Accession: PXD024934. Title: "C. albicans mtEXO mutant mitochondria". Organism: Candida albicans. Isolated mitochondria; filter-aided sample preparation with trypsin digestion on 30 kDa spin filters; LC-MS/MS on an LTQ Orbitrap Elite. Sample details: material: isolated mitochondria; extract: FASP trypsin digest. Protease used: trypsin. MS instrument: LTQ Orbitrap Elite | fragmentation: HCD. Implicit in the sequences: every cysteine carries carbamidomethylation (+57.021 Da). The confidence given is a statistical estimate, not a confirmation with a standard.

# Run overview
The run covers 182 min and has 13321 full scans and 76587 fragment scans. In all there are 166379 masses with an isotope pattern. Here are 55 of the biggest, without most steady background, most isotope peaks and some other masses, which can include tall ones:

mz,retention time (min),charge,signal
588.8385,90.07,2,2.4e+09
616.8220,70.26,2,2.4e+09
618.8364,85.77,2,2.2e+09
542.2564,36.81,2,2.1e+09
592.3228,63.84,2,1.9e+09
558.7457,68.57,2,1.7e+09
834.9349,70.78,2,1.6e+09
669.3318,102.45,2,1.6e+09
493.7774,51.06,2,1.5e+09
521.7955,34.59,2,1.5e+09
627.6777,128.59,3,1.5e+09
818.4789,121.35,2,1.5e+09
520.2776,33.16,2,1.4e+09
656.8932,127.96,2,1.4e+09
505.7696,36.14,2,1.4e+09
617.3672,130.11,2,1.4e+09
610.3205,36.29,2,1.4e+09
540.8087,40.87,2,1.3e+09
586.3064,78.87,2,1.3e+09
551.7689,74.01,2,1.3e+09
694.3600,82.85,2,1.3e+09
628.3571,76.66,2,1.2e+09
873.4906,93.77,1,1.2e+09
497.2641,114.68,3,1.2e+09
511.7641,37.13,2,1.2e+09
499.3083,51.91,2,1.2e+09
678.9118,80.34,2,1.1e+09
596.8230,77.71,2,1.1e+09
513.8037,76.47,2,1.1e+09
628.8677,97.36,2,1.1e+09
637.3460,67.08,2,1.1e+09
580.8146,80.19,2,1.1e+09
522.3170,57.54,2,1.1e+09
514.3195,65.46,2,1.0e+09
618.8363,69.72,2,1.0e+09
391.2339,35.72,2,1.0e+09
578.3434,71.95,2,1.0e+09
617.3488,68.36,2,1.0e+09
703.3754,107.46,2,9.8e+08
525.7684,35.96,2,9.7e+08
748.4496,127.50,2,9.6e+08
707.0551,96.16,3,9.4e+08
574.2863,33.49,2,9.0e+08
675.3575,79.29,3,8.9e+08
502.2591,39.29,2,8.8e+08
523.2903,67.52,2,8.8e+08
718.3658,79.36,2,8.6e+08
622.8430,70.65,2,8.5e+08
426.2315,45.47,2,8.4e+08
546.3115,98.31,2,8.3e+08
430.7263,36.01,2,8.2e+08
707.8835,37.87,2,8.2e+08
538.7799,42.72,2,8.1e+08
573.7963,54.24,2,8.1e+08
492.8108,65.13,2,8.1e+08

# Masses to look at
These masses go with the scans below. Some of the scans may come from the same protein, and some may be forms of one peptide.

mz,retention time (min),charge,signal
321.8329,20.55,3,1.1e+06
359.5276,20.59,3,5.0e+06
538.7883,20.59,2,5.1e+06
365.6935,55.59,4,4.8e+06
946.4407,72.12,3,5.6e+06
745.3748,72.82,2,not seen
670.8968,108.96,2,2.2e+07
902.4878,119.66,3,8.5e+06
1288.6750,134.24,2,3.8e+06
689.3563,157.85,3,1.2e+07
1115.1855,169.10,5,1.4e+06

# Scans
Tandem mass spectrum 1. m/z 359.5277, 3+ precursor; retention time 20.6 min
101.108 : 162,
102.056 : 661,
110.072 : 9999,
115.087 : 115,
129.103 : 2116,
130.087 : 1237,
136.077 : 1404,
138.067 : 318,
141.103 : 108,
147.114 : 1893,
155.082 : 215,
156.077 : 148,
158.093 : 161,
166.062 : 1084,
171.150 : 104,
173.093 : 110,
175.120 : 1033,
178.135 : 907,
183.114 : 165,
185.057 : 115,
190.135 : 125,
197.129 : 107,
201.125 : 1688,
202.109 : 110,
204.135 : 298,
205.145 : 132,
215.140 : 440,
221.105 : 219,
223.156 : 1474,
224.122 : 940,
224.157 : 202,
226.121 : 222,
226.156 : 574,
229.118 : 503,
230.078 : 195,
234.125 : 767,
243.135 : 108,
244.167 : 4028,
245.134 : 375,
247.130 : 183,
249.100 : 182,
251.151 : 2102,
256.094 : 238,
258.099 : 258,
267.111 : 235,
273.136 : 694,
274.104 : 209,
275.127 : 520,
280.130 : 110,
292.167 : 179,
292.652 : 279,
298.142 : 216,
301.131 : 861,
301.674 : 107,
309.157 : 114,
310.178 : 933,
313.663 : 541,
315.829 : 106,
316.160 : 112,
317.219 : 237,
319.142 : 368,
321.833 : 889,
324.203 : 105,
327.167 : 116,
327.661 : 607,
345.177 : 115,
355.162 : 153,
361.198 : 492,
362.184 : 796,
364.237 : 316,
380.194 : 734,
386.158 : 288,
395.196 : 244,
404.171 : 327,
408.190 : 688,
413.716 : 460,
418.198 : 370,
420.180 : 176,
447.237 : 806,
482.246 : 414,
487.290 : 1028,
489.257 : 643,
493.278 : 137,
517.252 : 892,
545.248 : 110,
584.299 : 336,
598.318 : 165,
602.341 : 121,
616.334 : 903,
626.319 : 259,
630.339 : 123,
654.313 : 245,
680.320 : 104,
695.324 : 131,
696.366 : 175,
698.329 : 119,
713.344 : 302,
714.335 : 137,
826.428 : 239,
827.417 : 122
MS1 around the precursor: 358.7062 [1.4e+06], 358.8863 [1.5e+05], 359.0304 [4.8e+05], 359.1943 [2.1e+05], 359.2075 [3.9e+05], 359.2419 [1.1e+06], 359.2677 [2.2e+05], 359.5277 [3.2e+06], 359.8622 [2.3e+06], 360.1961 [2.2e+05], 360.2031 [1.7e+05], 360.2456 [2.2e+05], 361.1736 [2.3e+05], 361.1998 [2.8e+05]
Leading candidate: LHLEHHYK
Estimated probability: 99%
Source protein: Ceramide very long chain fatty acid hydroxylase (SCS7, Q5A668)
What each peak is:
| m/z | ion |
|---|---|
| 147.114 | y1 |
| 310.178 | y2 |
| 447.237 | y3 |
| 224.122 | y3²⁺ |
| 584.299 | y4 |
| 292.652 | y4²⁺ |
| 713.344 | y5 |
| 826.428 | y6 |
| 413.716 | y6²⁺ |
| 482.246 | y7²⁺ |
| 321.833 | y7³⁺ |
| 251.151 | b2 |
| 364.237 | b3 |
| 493.278 | b4 |
| 630.339 | b5 |
| 129.103 | y1-H2O |
| 130.087 | y1-NH3 |
| 292.167 | y2-H2O |
| 695.324 | y5-H2O |
| 223.156 | a2 |
| 602.341 | a5 |
| 215.140 | int LE-CO |
| 243.135 | int LE |
| 247.130 | int HH-CO |
| 249.100 | int EH-H2O |
| 267.111 | int EH |
| 273.136 | int HY-CO |
| 275.127 | int HH |
| 301.131 | int HY |
| 362.184 | int HLE-H2O |
| 380.194 | int HLE |
| 386.158 | int EHH-H2O |
| 404.171 | int EHH |
| 517.252 | int HLEH |
| 101.108 | imm. K |
| 102.056 | imm. E |
| 110.072 | imm. H |
| 136.077 | imm. Y |

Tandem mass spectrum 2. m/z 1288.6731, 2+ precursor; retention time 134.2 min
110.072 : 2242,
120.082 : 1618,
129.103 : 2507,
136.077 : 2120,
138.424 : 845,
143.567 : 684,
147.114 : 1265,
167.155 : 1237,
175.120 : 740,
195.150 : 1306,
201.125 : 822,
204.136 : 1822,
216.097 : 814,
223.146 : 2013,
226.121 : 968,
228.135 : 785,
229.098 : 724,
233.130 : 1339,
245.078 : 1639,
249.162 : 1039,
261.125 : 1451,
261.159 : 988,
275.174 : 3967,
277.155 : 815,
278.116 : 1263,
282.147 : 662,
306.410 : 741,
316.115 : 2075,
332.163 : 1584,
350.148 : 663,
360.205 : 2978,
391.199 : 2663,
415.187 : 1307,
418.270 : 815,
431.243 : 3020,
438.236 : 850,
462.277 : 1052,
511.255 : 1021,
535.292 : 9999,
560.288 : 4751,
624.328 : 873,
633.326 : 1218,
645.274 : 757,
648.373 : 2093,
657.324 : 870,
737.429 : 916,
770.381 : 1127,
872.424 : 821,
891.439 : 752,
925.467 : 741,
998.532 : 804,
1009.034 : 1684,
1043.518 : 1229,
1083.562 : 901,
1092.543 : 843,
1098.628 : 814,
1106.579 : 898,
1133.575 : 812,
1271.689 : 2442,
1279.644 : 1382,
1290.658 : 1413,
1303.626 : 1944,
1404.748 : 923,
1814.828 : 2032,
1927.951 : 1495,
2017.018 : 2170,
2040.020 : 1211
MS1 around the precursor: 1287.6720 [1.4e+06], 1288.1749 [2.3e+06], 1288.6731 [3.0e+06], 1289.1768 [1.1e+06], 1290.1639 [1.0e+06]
Leading candidate: IYNVTGFLEEHPGGGEIILPYAGK picked at isotope +2
Estimated probability: 90%
Source protein: Ceramide very long chain fatty acid hydroxylase (SCS7, Q5A668)
What each peak is:
| m/z | ion |
|---|---|
| 147.114 | y1 |
| 204.136 | y2 |
| 275.174 | y3 |
| 438.236 | y4 |
| 535.292 | y5 |
| 648.373 | y6 |
| 1271.689 | y13 |
| 277.155 | b2 |
| 391.199 | b3 |
| 1303.626 | b11 |
| 2040.020 | b19 |
| 129.103 | y1-H2O |
| 1083.562 | y21-H2O²⁺ |
| 249.162 | a2 |
| 332.163 | int PYA |
| 511.255 | int PGGGEI |
| 110.072 | imm. H |
| 120.082 | imm. F |
| 136.077 | imm. Y |

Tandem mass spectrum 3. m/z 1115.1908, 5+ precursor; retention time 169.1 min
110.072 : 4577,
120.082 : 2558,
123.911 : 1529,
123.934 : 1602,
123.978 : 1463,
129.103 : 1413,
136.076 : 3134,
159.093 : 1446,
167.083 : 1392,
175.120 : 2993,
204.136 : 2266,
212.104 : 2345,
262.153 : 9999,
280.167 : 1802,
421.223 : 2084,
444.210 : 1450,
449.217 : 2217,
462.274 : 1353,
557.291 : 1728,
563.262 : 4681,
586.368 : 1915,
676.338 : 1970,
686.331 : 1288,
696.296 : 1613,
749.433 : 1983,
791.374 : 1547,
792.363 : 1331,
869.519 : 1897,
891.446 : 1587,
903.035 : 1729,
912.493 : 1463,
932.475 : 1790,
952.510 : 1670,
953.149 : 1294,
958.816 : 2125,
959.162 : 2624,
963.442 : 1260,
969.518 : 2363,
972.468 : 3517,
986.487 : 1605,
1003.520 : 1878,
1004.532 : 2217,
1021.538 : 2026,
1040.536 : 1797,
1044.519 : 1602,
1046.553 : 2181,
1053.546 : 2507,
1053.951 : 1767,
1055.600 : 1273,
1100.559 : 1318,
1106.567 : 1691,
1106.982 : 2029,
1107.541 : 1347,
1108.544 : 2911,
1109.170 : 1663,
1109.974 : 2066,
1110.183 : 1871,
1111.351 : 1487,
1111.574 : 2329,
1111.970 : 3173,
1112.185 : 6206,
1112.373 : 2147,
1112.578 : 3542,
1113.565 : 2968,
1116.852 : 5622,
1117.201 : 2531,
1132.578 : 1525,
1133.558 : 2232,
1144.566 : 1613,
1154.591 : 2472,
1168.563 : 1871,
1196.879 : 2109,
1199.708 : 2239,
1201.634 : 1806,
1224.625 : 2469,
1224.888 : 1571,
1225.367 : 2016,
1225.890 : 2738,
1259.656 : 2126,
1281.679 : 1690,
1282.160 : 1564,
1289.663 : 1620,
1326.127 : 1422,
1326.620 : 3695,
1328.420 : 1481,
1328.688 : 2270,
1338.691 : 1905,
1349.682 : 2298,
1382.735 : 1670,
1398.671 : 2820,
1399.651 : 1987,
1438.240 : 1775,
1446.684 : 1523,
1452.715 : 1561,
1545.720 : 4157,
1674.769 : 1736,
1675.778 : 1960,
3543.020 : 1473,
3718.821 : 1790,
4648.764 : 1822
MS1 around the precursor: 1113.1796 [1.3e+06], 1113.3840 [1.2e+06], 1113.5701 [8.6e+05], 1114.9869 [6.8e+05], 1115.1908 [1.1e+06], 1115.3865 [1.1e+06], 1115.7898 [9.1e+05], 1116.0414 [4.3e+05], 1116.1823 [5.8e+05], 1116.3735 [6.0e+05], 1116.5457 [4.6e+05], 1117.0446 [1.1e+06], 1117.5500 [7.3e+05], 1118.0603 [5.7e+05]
Leading candidate: unidentified

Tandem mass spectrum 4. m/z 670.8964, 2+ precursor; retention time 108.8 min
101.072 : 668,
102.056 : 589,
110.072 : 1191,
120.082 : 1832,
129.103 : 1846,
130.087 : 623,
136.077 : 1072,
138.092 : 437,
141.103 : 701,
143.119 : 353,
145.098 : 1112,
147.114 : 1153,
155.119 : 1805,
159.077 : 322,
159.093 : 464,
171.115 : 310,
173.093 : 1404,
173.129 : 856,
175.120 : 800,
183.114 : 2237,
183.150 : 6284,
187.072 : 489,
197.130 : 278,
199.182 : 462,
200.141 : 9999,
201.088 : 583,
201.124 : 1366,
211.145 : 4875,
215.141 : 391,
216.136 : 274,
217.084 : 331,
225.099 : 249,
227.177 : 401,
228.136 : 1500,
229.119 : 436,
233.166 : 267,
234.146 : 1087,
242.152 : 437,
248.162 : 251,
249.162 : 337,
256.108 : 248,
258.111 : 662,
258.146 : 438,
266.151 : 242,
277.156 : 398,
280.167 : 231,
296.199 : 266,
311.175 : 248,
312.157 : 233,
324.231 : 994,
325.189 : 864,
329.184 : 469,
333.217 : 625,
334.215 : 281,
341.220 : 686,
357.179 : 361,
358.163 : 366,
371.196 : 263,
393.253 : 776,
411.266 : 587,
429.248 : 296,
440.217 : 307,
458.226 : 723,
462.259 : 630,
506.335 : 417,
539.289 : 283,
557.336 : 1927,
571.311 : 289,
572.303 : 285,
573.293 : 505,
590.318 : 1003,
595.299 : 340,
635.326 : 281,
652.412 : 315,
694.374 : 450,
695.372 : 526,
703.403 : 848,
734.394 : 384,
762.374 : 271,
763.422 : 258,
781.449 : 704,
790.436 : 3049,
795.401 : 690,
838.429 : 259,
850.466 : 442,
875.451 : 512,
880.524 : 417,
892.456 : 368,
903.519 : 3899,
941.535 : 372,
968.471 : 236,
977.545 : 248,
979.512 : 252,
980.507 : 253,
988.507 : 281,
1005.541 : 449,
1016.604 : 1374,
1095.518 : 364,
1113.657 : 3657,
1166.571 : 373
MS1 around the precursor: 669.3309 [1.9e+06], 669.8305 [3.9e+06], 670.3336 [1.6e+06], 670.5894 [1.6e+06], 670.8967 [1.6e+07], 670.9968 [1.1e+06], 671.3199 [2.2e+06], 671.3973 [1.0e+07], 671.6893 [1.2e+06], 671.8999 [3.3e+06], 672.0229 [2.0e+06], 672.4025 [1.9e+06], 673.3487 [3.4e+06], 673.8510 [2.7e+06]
Leading candidate: NLPLLSIQEVSK
Estimated probability: 99%
Source protein: Ceramide very long chain fatty acid hydroxylase (SCS7, Q5A668)
What each peak is:
| m/z | ion |
|---|---|
| 147.114 | y1 |
| 234.146 | y2 |
| 333.217 | y3 |
| 462.259 | y4 |
| 590.318 | y5 |
| 703.403 | y6 |
| 790.436 | y7 |
| 903.519 | y8 |
| 1016.604 | y9 |
| 1113.657 | y10 |
| 557.336 | y10²⁺ |
| 228.136 | b2 |
| 325.189 | b3 |
| 129.103 | y1-H2O |
| 130.087 | y1-NH3 |
| 216.136 | y2-H2O |
| 572.303 | y5-H2O |
| 573.293 | y5-NH3 |
| 200.141 | a2 |
| 311.175 | int SIQ-H2O |
| 324.231 | int LPL |
| 329.184 | int SIQ |
| 357.179 | int QEV |
| 371.196 | int IQE |
| 411.266 | int PLLS |
| 458.226 | int SIQE |
| 101.072 | imm. Q |
| 102.056 | imm. E |
Looks chimeric with: TAADEGVVSFWR [z=2] - b2 173.093, y1 175.120, y4 595.299, y5 694.374, y7 850.466, y8 979.512

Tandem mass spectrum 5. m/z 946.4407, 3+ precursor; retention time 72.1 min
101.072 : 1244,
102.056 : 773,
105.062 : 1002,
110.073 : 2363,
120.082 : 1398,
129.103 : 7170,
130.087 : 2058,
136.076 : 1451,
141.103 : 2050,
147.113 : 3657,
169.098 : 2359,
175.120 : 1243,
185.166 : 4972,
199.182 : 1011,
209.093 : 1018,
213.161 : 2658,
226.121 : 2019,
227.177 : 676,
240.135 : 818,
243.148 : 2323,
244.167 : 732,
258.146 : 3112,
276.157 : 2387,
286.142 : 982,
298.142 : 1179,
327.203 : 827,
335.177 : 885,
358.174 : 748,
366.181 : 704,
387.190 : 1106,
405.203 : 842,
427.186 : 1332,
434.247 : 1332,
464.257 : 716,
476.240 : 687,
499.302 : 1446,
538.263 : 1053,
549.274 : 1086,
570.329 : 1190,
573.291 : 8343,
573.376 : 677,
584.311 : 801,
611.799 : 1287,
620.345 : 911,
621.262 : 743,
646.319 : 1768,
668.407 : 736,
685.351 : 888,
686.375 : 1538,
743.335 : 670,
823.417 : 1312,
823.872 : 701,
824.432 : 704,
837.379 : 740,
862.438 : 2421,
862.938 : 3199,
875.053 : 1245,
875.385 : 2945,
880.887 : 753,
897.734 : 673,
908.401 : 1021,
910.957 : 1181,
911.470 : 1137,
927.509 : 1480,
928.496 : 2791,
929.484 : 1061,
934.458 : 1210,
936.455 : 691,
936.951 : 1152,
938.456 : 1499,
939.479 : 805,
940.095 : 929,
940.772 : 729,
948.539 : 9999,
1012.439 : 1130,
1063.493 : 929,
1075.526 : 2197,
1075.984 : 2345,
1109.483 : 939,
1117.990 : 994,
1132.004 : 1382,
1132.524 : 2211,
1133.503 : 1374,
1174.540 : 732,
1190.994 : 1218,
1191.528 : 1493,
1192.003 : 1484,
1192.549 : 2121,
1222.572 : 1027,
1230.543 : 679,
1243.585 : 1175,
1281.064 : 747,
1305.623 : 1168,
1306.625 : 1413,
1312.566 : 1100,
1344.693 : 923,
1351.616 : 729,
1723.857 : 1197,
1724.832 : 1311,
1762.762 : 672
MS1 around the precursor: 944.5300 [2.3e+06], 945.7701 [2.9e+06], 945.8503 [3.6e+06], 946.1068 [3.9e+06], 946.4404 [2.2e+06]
Leading candidate: LVNKDDKDFDMYEFHDHLPAEEK picked at isotope +2
Estimated probability: 98%
Source protein: Ceramide very long chain fatty acid hydroxylase (SCS7, Q5A668)
What each peak is:
| m/z | ion |
|---|---|
| 147.113 | y1 |
| 276.157 | y2 |
| 405.203 | y3 |
| 476.240 | y4 |
| 573.291 | y5 |
| 686.375 | y6 |
| 823.417 | y7 |
| 938.456 | y8 |
| 538.263 | y9²⁺ |
| 1222.572 | y10 |
| 611.799 | y10²⁺ |
| 1351.616 | y11 |
| 1075.984 | y17²⁺ |
| 1133.503 | y18²⁺ |
| 1190.994 | y19²⁺ |
| 875.053 | y21³⁺ |
| 213.161 | b2 |
| 327.203 | b3 |
| 570.329 | b5 |
| 685.351 | b6 |
| 1075.526 | b9 |
| 880.887 | b14²⁺ |
| 1132.004 | b18²⁺ |
| 129.103 | y1-H2O |
| 130.087 | y1-NH3 |
| 258.146 | y2-H2O |
| 387.190 | y3-H2O |
| 335.177 | y6-NH3²⁺ |
| 185.166 | a2 |
| 940.095 | precursor-NH3³⁺ |
| 298.142 | int PAE |
| 358.174 | int NKD |
| 366.181 | int DHL |
| 427.186 | int PAEE |
| 102.056 | imm. E |
| 110.073 | imm. H |
| 120.082 | imm. F |
| 136.076 | imm. Y |
| 875.385 | y21³⁺ 13C |

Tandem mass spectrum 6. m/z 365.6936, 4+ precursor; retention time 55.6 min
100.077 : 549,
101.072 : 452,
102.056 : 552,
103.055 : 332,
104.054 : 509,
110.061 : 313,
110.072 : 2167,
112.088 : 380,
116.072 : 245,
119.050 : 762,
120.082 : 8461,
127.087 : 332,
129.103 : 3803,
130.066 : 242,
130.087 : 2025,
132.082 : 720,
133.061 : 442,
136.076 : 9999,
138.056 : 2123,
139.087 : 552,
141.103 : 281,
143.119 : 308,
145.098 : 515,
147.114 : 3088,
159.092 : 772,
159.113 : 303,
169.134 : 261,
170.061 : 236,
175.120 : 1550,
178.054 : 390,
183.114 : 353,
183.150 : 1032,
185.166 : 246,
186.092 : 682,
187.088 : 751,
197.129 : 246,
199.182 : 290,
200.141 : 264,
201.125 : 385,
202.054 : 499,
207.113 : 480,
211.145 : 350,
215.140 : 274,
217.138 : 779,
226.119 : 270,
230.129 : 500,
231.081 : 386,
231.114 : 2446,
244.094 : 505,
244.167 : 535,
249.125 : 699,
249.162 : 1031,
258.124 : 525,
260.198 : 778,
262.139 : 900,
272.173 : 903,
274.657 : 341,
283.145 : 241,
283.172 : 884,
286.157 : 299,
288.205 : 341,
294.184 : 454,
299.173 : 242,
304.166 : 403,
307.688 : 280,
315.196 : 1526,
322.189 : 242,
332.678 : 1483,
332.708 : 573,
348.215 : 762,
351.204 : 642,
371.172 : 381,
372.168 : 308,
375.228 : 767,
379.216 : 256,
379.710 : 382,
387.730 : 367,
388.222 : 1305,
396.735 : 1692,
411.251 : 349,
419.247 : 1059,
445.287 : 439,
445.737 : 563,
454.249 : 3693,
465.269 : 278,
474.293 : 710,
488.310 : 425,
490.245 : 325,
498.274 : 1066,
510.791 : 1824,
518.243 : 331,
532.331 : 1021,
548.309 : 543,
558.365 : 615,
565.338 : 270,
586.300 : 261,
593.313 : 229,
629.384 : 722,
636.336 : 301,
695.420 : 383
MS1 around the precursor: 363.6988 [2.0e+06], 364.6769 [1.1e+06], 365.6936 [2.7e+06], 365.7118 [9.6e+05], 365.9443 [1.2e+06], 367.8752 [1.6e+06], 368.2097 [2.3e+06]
Leading candidate: EFYLDQVHRPR
Estimated probability: 99%
Source protein: Ceramide very long chain fatty acid hydroxylase (SCS7, Q5A668)
What each peak is:
| m/z | ion |
|---|---|
| 175.120 | y1 |
| 272.173 | y2 |
| 565.338 | y4 |
| 283.172 | y4²⁺ |
| 332.708 | y5²⁺ |
| 396.735 | y6²⁺ |
| 454.249 | y7²⁺ |
| 510.791 | y8²⁺ |
| 411.251 | y3-NH3 |
| 548.309 | y4-NH3 |
| 274.657 | y4-NH3²⁺ |
| 388.222 | y6-NH3²⁺ |
| 445.737 | y7-NH3²⁺ |
| 102.056 | a1 |
| 249.125 | a2 |
| 244.094 | int DQ |
| 101.072 | imm. Q |
| 110.072 | imm. H |
| 112.088 | imm. R-NH3 |
| 120.082 | imm. F |
| 136.076 | imm. Y |

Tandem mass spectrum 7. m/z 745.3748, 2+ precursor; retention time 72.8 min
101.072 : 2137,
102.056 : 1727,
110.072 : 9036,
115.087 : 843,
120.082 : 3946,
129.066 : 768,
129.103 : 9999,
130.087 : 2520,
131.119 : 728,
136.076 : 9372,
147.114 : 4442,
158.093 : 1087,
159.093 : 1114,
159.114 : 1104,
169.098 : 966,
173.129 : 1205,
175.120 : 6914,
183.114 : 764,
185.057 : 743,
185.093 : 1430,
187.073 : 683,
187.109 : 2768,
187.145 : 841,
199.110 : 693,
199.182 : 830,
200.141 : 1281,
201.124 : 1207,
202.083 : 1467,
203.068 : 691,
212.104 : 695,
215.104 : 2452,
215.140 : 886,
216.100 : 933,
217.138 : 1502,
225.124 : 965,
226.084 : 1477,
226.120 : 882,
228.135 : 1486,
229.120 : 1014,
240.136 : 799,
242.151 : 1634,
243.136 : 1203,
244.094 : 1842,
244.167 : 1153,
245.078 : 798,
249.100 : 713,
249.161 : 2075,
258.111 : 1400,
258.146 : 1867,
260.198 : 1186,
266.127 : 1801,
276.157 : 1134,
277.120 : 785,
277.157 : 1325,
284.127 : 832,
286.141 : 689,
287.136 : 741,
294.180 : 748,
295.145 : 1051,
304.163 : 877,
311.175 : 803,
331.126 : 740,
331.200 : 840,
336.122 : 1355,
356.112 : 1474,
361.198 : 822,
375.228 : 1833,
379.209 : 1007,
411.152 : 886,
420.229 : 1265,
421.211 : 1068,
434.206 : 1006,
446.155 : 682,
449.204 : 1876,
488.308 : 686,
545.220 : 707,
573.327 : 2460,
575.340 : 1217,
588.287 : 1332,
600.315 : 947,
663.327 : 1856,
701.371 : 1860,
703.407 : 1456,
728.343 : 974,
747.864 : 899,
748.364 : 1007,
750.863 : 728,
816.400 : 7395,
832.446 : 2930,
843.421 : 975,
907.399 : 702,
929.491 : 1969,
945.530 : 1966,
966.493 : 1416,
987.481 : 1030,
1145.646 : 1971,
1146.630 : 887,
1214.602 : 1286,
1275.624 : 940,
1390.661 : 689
Leading candidate: VDSNELEQSIVEK
Estimated probability: 99%
Source protein: Ribosylnicotinamide kinase (CAALFM_CR04230WA, A0A1D8PSP6)
What each peak is:
| m/z | ion |
|---|---|
| 147.114 | y1 |
| 276.157 | y2 |
| 375.228 | y3 |
| 488.308 | y4 |
| 575.340 | y5 |
| 703.407 | y6 |
| 832.446 | y7 |
| 945.530 | y8 |
| 1275.624 | y11 |
| 1390.661 | y12 |
| 215.104 | b2 |
| 545.220 | b5 |
| 1214.602 | b11 |
| 129.103 | y1-H2O |
| 130.087 | y1-NH3 |
| 258.146 | y2-H2O |
| 284.127 | b3-H2O |
| 187.109 | a2 |
| 101.072 | imm. Q |
| 102.056 | imm. E |

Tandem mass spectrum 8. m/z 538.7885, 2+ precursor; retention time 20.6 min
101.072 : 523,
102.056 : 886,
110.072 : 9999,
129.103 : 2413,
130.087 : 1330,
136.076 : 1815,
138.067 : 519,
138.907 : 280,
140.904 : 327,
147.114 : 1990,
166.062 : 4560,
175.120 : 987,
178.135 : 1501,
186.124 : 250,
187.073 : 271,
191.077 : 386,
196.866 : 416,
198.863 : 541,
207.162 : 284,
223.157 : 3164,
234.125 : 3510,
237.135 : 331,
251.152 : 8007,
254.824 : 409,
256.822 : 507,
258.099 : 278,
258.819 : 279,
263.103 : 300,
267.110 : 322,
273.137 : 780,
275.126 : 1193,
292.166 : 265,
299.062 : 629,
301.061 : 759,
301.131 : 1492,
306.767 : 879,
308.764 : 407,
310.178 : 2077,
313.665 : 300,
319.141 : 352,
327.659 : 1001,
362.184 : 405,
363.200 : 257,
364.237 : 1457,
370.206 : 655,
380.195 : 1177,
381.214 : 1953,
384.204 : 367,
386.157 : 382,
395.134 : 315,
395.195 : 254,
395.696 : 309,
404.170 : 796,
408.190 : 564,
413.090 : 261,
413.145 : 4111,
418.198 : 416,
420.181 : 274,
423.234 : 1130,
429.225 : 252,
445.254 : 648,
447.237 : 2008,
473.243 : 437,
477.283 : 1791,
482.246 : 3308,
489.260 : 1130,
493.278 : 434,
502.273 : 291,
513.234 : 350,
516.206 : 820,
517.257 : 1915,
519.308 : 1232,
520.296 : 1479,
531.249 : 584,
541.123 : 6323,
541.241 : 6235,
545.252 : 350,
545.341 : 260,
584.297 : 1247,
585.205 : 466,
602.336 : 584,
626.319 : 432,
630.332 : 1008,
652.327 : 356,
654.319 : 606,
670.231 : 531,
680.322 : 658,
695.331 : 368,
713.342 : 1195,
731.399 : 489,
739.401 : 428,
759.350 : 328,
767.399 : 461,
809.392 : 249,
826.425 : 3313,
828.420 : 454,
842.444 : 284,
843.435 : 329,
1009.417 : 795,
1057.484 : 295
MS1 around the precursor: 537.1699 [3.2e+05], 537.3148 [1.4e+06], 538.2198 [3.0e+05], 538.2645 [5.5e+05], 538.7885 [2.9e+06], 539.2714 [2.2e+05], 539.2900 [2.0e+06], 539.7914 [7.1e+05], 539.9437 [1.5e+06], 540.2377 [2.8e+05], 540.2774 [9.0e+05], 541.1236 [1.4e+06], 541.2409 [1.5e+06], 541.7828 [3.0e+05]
The same neutral mass as scan 1, in a different charge state and at about the same time. Recurring here: scan 1's b4, y1, y2, y3, y4, y5, y6 and y7²⁺.
Leading candidate: LHLEHHYK
Estimated probability: 99%
Source protein: Ceramide very long chain fatty acid hydroxylase (SCS7, Q5A668)
What each peak is:
| m/z | ion |
|---|---|
| 147.114 | y1 |
| 310.178 | y2 |
| 447.237 | y3 |
| 584.297 | y4 |
| 713.342 | y5 |
| 826.425 | y6 |
| 482.246 | y7²⁺ |
| 251.152 | b2 |
| 364.237 | b3 |
| 493.278 | b4 |
| 767.399 | b6 |
| 384.204 | b6²⁺ |
| 129.103 | y1-H2O |
| 130.087 | y1-NH3 |
| 292.166 | y2-H2O |
| 429.225 | y3-H2O |
| 695.331 | y5-H2O |
| 809.392 | y6-NH3 |
| 473.243 | y7-H2O²⁺ |
| 223.157 | a2 |
| 739.401 | a6 |
| 362.184 | int HLE-H2O |
| 380.195 | int HLE |
| 386.157 | int EHH-H2O |
| 404.170 | int EHH |
| 517.257 | int HLEH |
| 102.056 | imm. E |
| 110.072 | imm. H |
| 136.076 | imm. Y |

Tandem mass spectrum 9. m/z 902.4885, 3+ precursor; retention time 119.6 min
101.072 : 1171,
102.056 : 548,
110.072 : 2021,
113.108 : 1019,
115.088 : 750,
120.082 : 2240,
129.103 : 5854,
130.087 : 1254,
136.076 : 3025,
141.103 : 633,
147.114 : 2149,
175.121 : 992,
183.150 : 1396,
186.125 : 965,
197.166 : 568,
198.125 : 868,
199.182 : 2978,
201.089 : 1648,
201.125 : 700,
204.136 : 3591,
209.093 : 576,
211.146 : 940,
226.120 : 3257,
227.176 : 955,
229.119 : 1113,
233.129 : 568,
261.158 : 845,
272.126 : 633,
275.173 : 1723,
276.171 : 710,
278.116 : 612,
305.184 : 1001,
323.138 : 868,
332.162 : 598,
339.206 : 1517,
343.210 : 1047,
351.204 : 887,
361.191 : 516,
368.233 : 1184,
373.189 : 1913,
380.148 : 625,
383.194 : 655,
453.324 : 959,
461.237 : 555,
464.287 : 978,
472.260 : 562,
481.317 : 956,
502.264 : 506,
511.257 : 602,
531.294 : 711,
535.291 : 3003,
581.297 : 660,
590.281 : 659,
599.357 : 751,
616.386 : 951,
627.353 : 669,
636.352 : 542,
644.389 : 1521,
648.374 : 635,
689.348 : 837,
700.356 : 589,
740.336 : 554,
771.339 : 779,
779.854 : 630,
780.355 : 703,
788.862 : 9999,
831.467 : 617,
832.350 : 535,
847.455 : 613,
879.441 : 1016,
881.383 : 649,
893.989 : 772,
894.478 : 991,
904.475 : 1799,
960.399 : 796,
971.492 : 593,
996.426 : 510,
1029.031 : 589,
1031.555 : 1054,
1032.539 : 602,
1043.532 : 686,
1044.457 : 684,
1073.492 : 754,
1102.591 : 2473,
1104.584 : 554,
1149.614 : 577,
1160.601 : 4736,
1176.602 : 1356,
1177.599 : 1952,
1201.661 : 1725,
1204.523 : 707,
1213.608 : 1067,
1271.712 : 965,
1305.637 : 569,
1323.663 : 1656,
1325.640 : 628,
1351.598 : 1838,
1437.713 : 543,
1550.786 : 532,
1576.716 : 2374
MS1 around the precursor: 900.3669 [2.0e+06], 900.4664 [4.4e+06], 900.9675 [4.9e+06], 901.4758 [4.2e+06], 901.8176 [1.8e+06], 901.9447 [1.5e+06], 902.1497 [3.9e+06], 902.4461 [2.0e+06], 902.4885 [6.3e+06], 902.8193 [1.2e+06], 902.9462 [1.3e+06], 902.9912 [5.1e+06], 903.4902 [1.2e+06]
Leading candidate: KIYNVTGFLEEHPGGGEIILPYAGK picked at isotope +3
Estimated probability: 90%
Source protein: Ceramide very long chain fatty acid hydroxylase (SCS7, Q5A668)
What each peak is:
| m/z | ion |
|---|---|
| 147.114 | y1 |
| 204.136 | y2 |
| 275.173 | y3 |
| 535.291 | y5 |
| 648.374 | y6 |
| 1271.712 | y13 |
| 636.352 | y13²⁺ |
| 1149.614 | y22²⁺ |
| 971.492 | b18²⁺ |
| 129.103 | y1-H2O |
| 130.087 | y1-NH3 |
| 186.125 | y2-H2O |
| 627.353 | y13-H2O²⁺ |
| 502.264 | b4-NH3 |
| 351.204 | b6-H2O²⁺ |
| 102.056 | imm. E |
| 110.072 | imm. H |
| 120.082 | imm. F |
| 136.076 | imm. Y |

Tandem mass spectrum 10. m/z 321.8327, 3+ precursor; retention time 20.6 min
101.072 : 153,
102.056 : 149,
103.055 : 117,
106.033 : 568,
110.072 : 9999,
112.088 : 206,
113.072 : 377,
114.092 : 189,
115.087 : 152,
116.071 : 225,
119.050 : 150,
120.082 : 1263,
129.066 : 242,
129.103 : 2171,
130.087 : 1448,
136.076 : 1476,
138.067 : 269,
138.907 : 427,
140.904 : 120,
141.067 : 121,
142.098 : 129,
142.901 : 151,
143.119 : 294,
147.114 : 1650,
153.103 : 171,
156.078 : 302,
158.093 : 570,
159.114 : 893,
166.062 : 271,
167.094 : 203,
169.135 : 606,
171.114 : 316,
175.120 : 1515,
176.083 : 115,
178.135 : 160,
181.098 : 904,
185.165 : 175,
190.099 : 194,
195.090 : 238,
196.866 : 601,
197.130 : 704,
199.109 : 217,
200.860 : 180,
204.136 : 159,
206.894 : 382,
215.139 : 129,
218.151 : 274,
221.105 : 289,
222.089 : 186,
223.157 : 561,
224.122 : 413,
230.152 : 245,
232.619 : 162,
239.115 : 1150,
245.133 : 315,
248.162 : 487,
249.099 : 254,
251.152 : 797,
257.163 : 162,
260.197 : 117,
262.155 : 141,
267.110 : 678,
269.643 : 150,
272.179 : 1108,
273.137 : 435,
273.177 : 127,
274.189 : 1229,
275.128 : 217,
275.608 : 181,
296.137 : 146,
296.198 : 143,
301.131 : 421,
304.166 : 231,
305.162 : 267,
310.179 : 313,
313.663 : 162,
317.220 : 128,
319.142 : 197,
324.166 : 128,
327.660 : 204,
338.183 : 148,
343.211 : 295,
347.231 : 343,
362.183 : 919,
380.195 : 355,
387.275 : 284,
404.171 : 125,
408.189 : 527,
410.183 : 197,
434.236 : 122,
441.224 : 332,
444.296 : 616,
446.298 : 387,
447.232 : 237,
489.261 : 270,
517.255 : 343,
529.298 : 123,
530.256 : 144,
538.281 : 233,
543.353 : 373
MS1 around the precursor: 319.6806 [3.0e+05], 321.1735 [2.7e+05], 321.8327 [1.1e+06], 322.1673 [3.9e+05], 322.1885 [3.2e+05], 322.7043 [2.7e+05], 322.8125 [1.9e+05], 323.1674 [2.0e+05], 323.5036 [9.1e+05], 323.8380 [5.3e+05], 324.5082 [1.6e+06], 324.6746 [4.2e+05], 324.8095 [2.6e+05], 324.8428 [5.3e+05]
Relative to scan 1, the neutral mass is about 113.09 Da lighter. The peaks in common include that scan's y1, y2, y3 and y3²⁺. Moved by the same mass: that scan's b3 to 251.152 (b2 here), b4 to 380.195 (b3 here), b5 to 517.255 (b4 here).
Leading candidate: HLEHHYK
Estimated probability: 90%
Source protein: Ceramide very long chain fatty acid hydroxylase (SCS7, Q5A668)
What each peak is:
| m/z | ion |
|---|---|
| 147.114 | y1 |
| 310.179 | y2 |
| 447.232 | y3 |
| 224.122 | y3²⁺ |
| 251.152 | b2 |
| 380.195 | b3 |
| 517.255 | b4 |
| 327.660 | b5²⁺ |
| 129.103 | y1-H2O |
| 130.087 | y1-NH3 |
| 362.183 | b3-H2O |
| 223.157 | a2 |
| 489.261 | a4 |
| 404.171 | int EHH |
| 102.056 | imm. E |
| 110.072 | imm. H |
| 136.076 | imm. Y |

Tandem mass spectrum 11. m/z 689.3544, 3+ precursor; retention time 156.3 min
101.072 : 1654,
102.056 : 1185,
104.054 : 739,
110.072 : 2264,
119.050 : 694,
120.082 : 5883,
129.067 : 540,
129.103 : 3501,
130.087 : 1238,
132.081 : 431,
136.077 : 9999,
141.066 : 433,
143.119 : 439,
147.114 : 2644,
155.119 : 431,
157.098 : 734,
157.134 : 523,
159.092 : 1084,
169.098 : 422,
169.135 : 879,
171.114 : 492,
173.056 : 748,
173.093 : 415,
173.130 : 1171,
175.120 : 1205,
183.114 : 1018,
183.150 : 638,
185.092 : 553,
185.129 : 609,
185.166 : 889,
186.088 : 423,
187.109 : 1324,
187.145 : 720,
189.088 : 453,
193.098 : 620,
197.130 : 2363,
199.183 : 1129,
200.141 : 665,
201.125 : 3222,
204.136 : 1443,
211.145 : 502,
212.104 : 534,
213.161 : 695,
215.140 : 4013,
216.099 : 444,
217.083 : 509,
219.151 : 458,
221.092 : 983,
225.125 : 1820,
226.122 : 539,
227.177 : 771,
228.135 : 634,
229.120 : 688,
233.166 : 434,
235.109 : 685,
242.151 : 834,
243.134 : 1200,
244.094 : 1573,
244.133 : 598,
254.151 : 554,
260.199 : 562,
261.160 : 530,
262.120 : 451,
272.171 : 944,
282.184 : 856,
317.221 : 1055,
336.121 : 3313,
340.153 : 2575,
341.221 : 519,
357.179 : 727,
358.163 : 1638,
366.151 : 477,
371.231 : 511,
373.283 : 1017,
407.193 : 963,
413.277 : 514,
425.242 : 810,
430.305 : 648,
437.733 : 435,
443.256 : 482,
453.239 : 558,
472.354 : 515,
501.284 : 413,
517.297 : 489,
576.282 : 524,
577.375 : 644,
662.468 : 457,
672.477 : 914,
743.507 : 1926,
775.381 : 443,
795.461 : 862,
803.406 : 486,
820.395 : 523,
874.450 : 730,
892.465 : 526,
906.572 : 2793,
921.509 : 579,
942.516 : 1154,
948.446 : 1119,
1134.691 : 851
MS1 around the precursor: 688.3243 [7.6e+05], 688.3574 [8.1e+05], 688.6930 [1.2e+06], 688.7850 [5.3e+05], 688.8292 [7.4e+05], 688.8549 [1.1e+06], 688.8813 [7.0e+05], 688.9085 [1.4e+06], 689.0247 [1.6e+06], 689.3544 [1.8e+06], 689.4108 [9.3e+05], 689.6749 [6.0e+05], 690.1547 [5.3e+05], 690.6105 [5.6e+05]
Leading candidate: no reliable match

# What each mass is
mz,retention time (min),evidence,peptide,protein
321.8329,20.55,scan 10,HLEHHYK,SCS7
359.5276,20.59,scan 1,LHLEHHYK,SCS7
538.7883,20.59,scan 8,LHLEHHYK,SCS7
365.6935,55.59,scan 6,EFYLDQVHRPR,SCS7
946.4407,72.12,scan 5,LVNKDDKDFDMYEFHDHLPAEEK picked at isotope +2,SCS7
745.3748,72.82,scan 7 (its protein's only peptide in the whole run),VDSNELEQSIVEK,Ribosylnicotinamide kinase (A0A1D8PSP6) (rests on one peptide)
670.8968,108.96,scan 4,NLPLLSIQEVSK,SCS7
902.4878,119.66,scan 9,KIYNVTGFLEEHPGGGEIILPYAGK picked at isotope +3,SCS7
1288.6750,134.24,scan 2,IYNVTGFLEEHPGGGEIILPYAGK picked at isotope +2,SCS7
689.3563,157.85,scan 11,not assigned,-
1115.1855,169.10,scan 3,not assigned,-

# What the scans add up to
- Scans 1, 2, 4, 5, 6, 8, 9 and 10: 7 peptides of Ceramide very long chain fatty acid hydroxylase (SCS7, Q5A668). These scans cover residues 4-15, 30-54, 107-129, 164-174 and 342-349 of its 378 residues.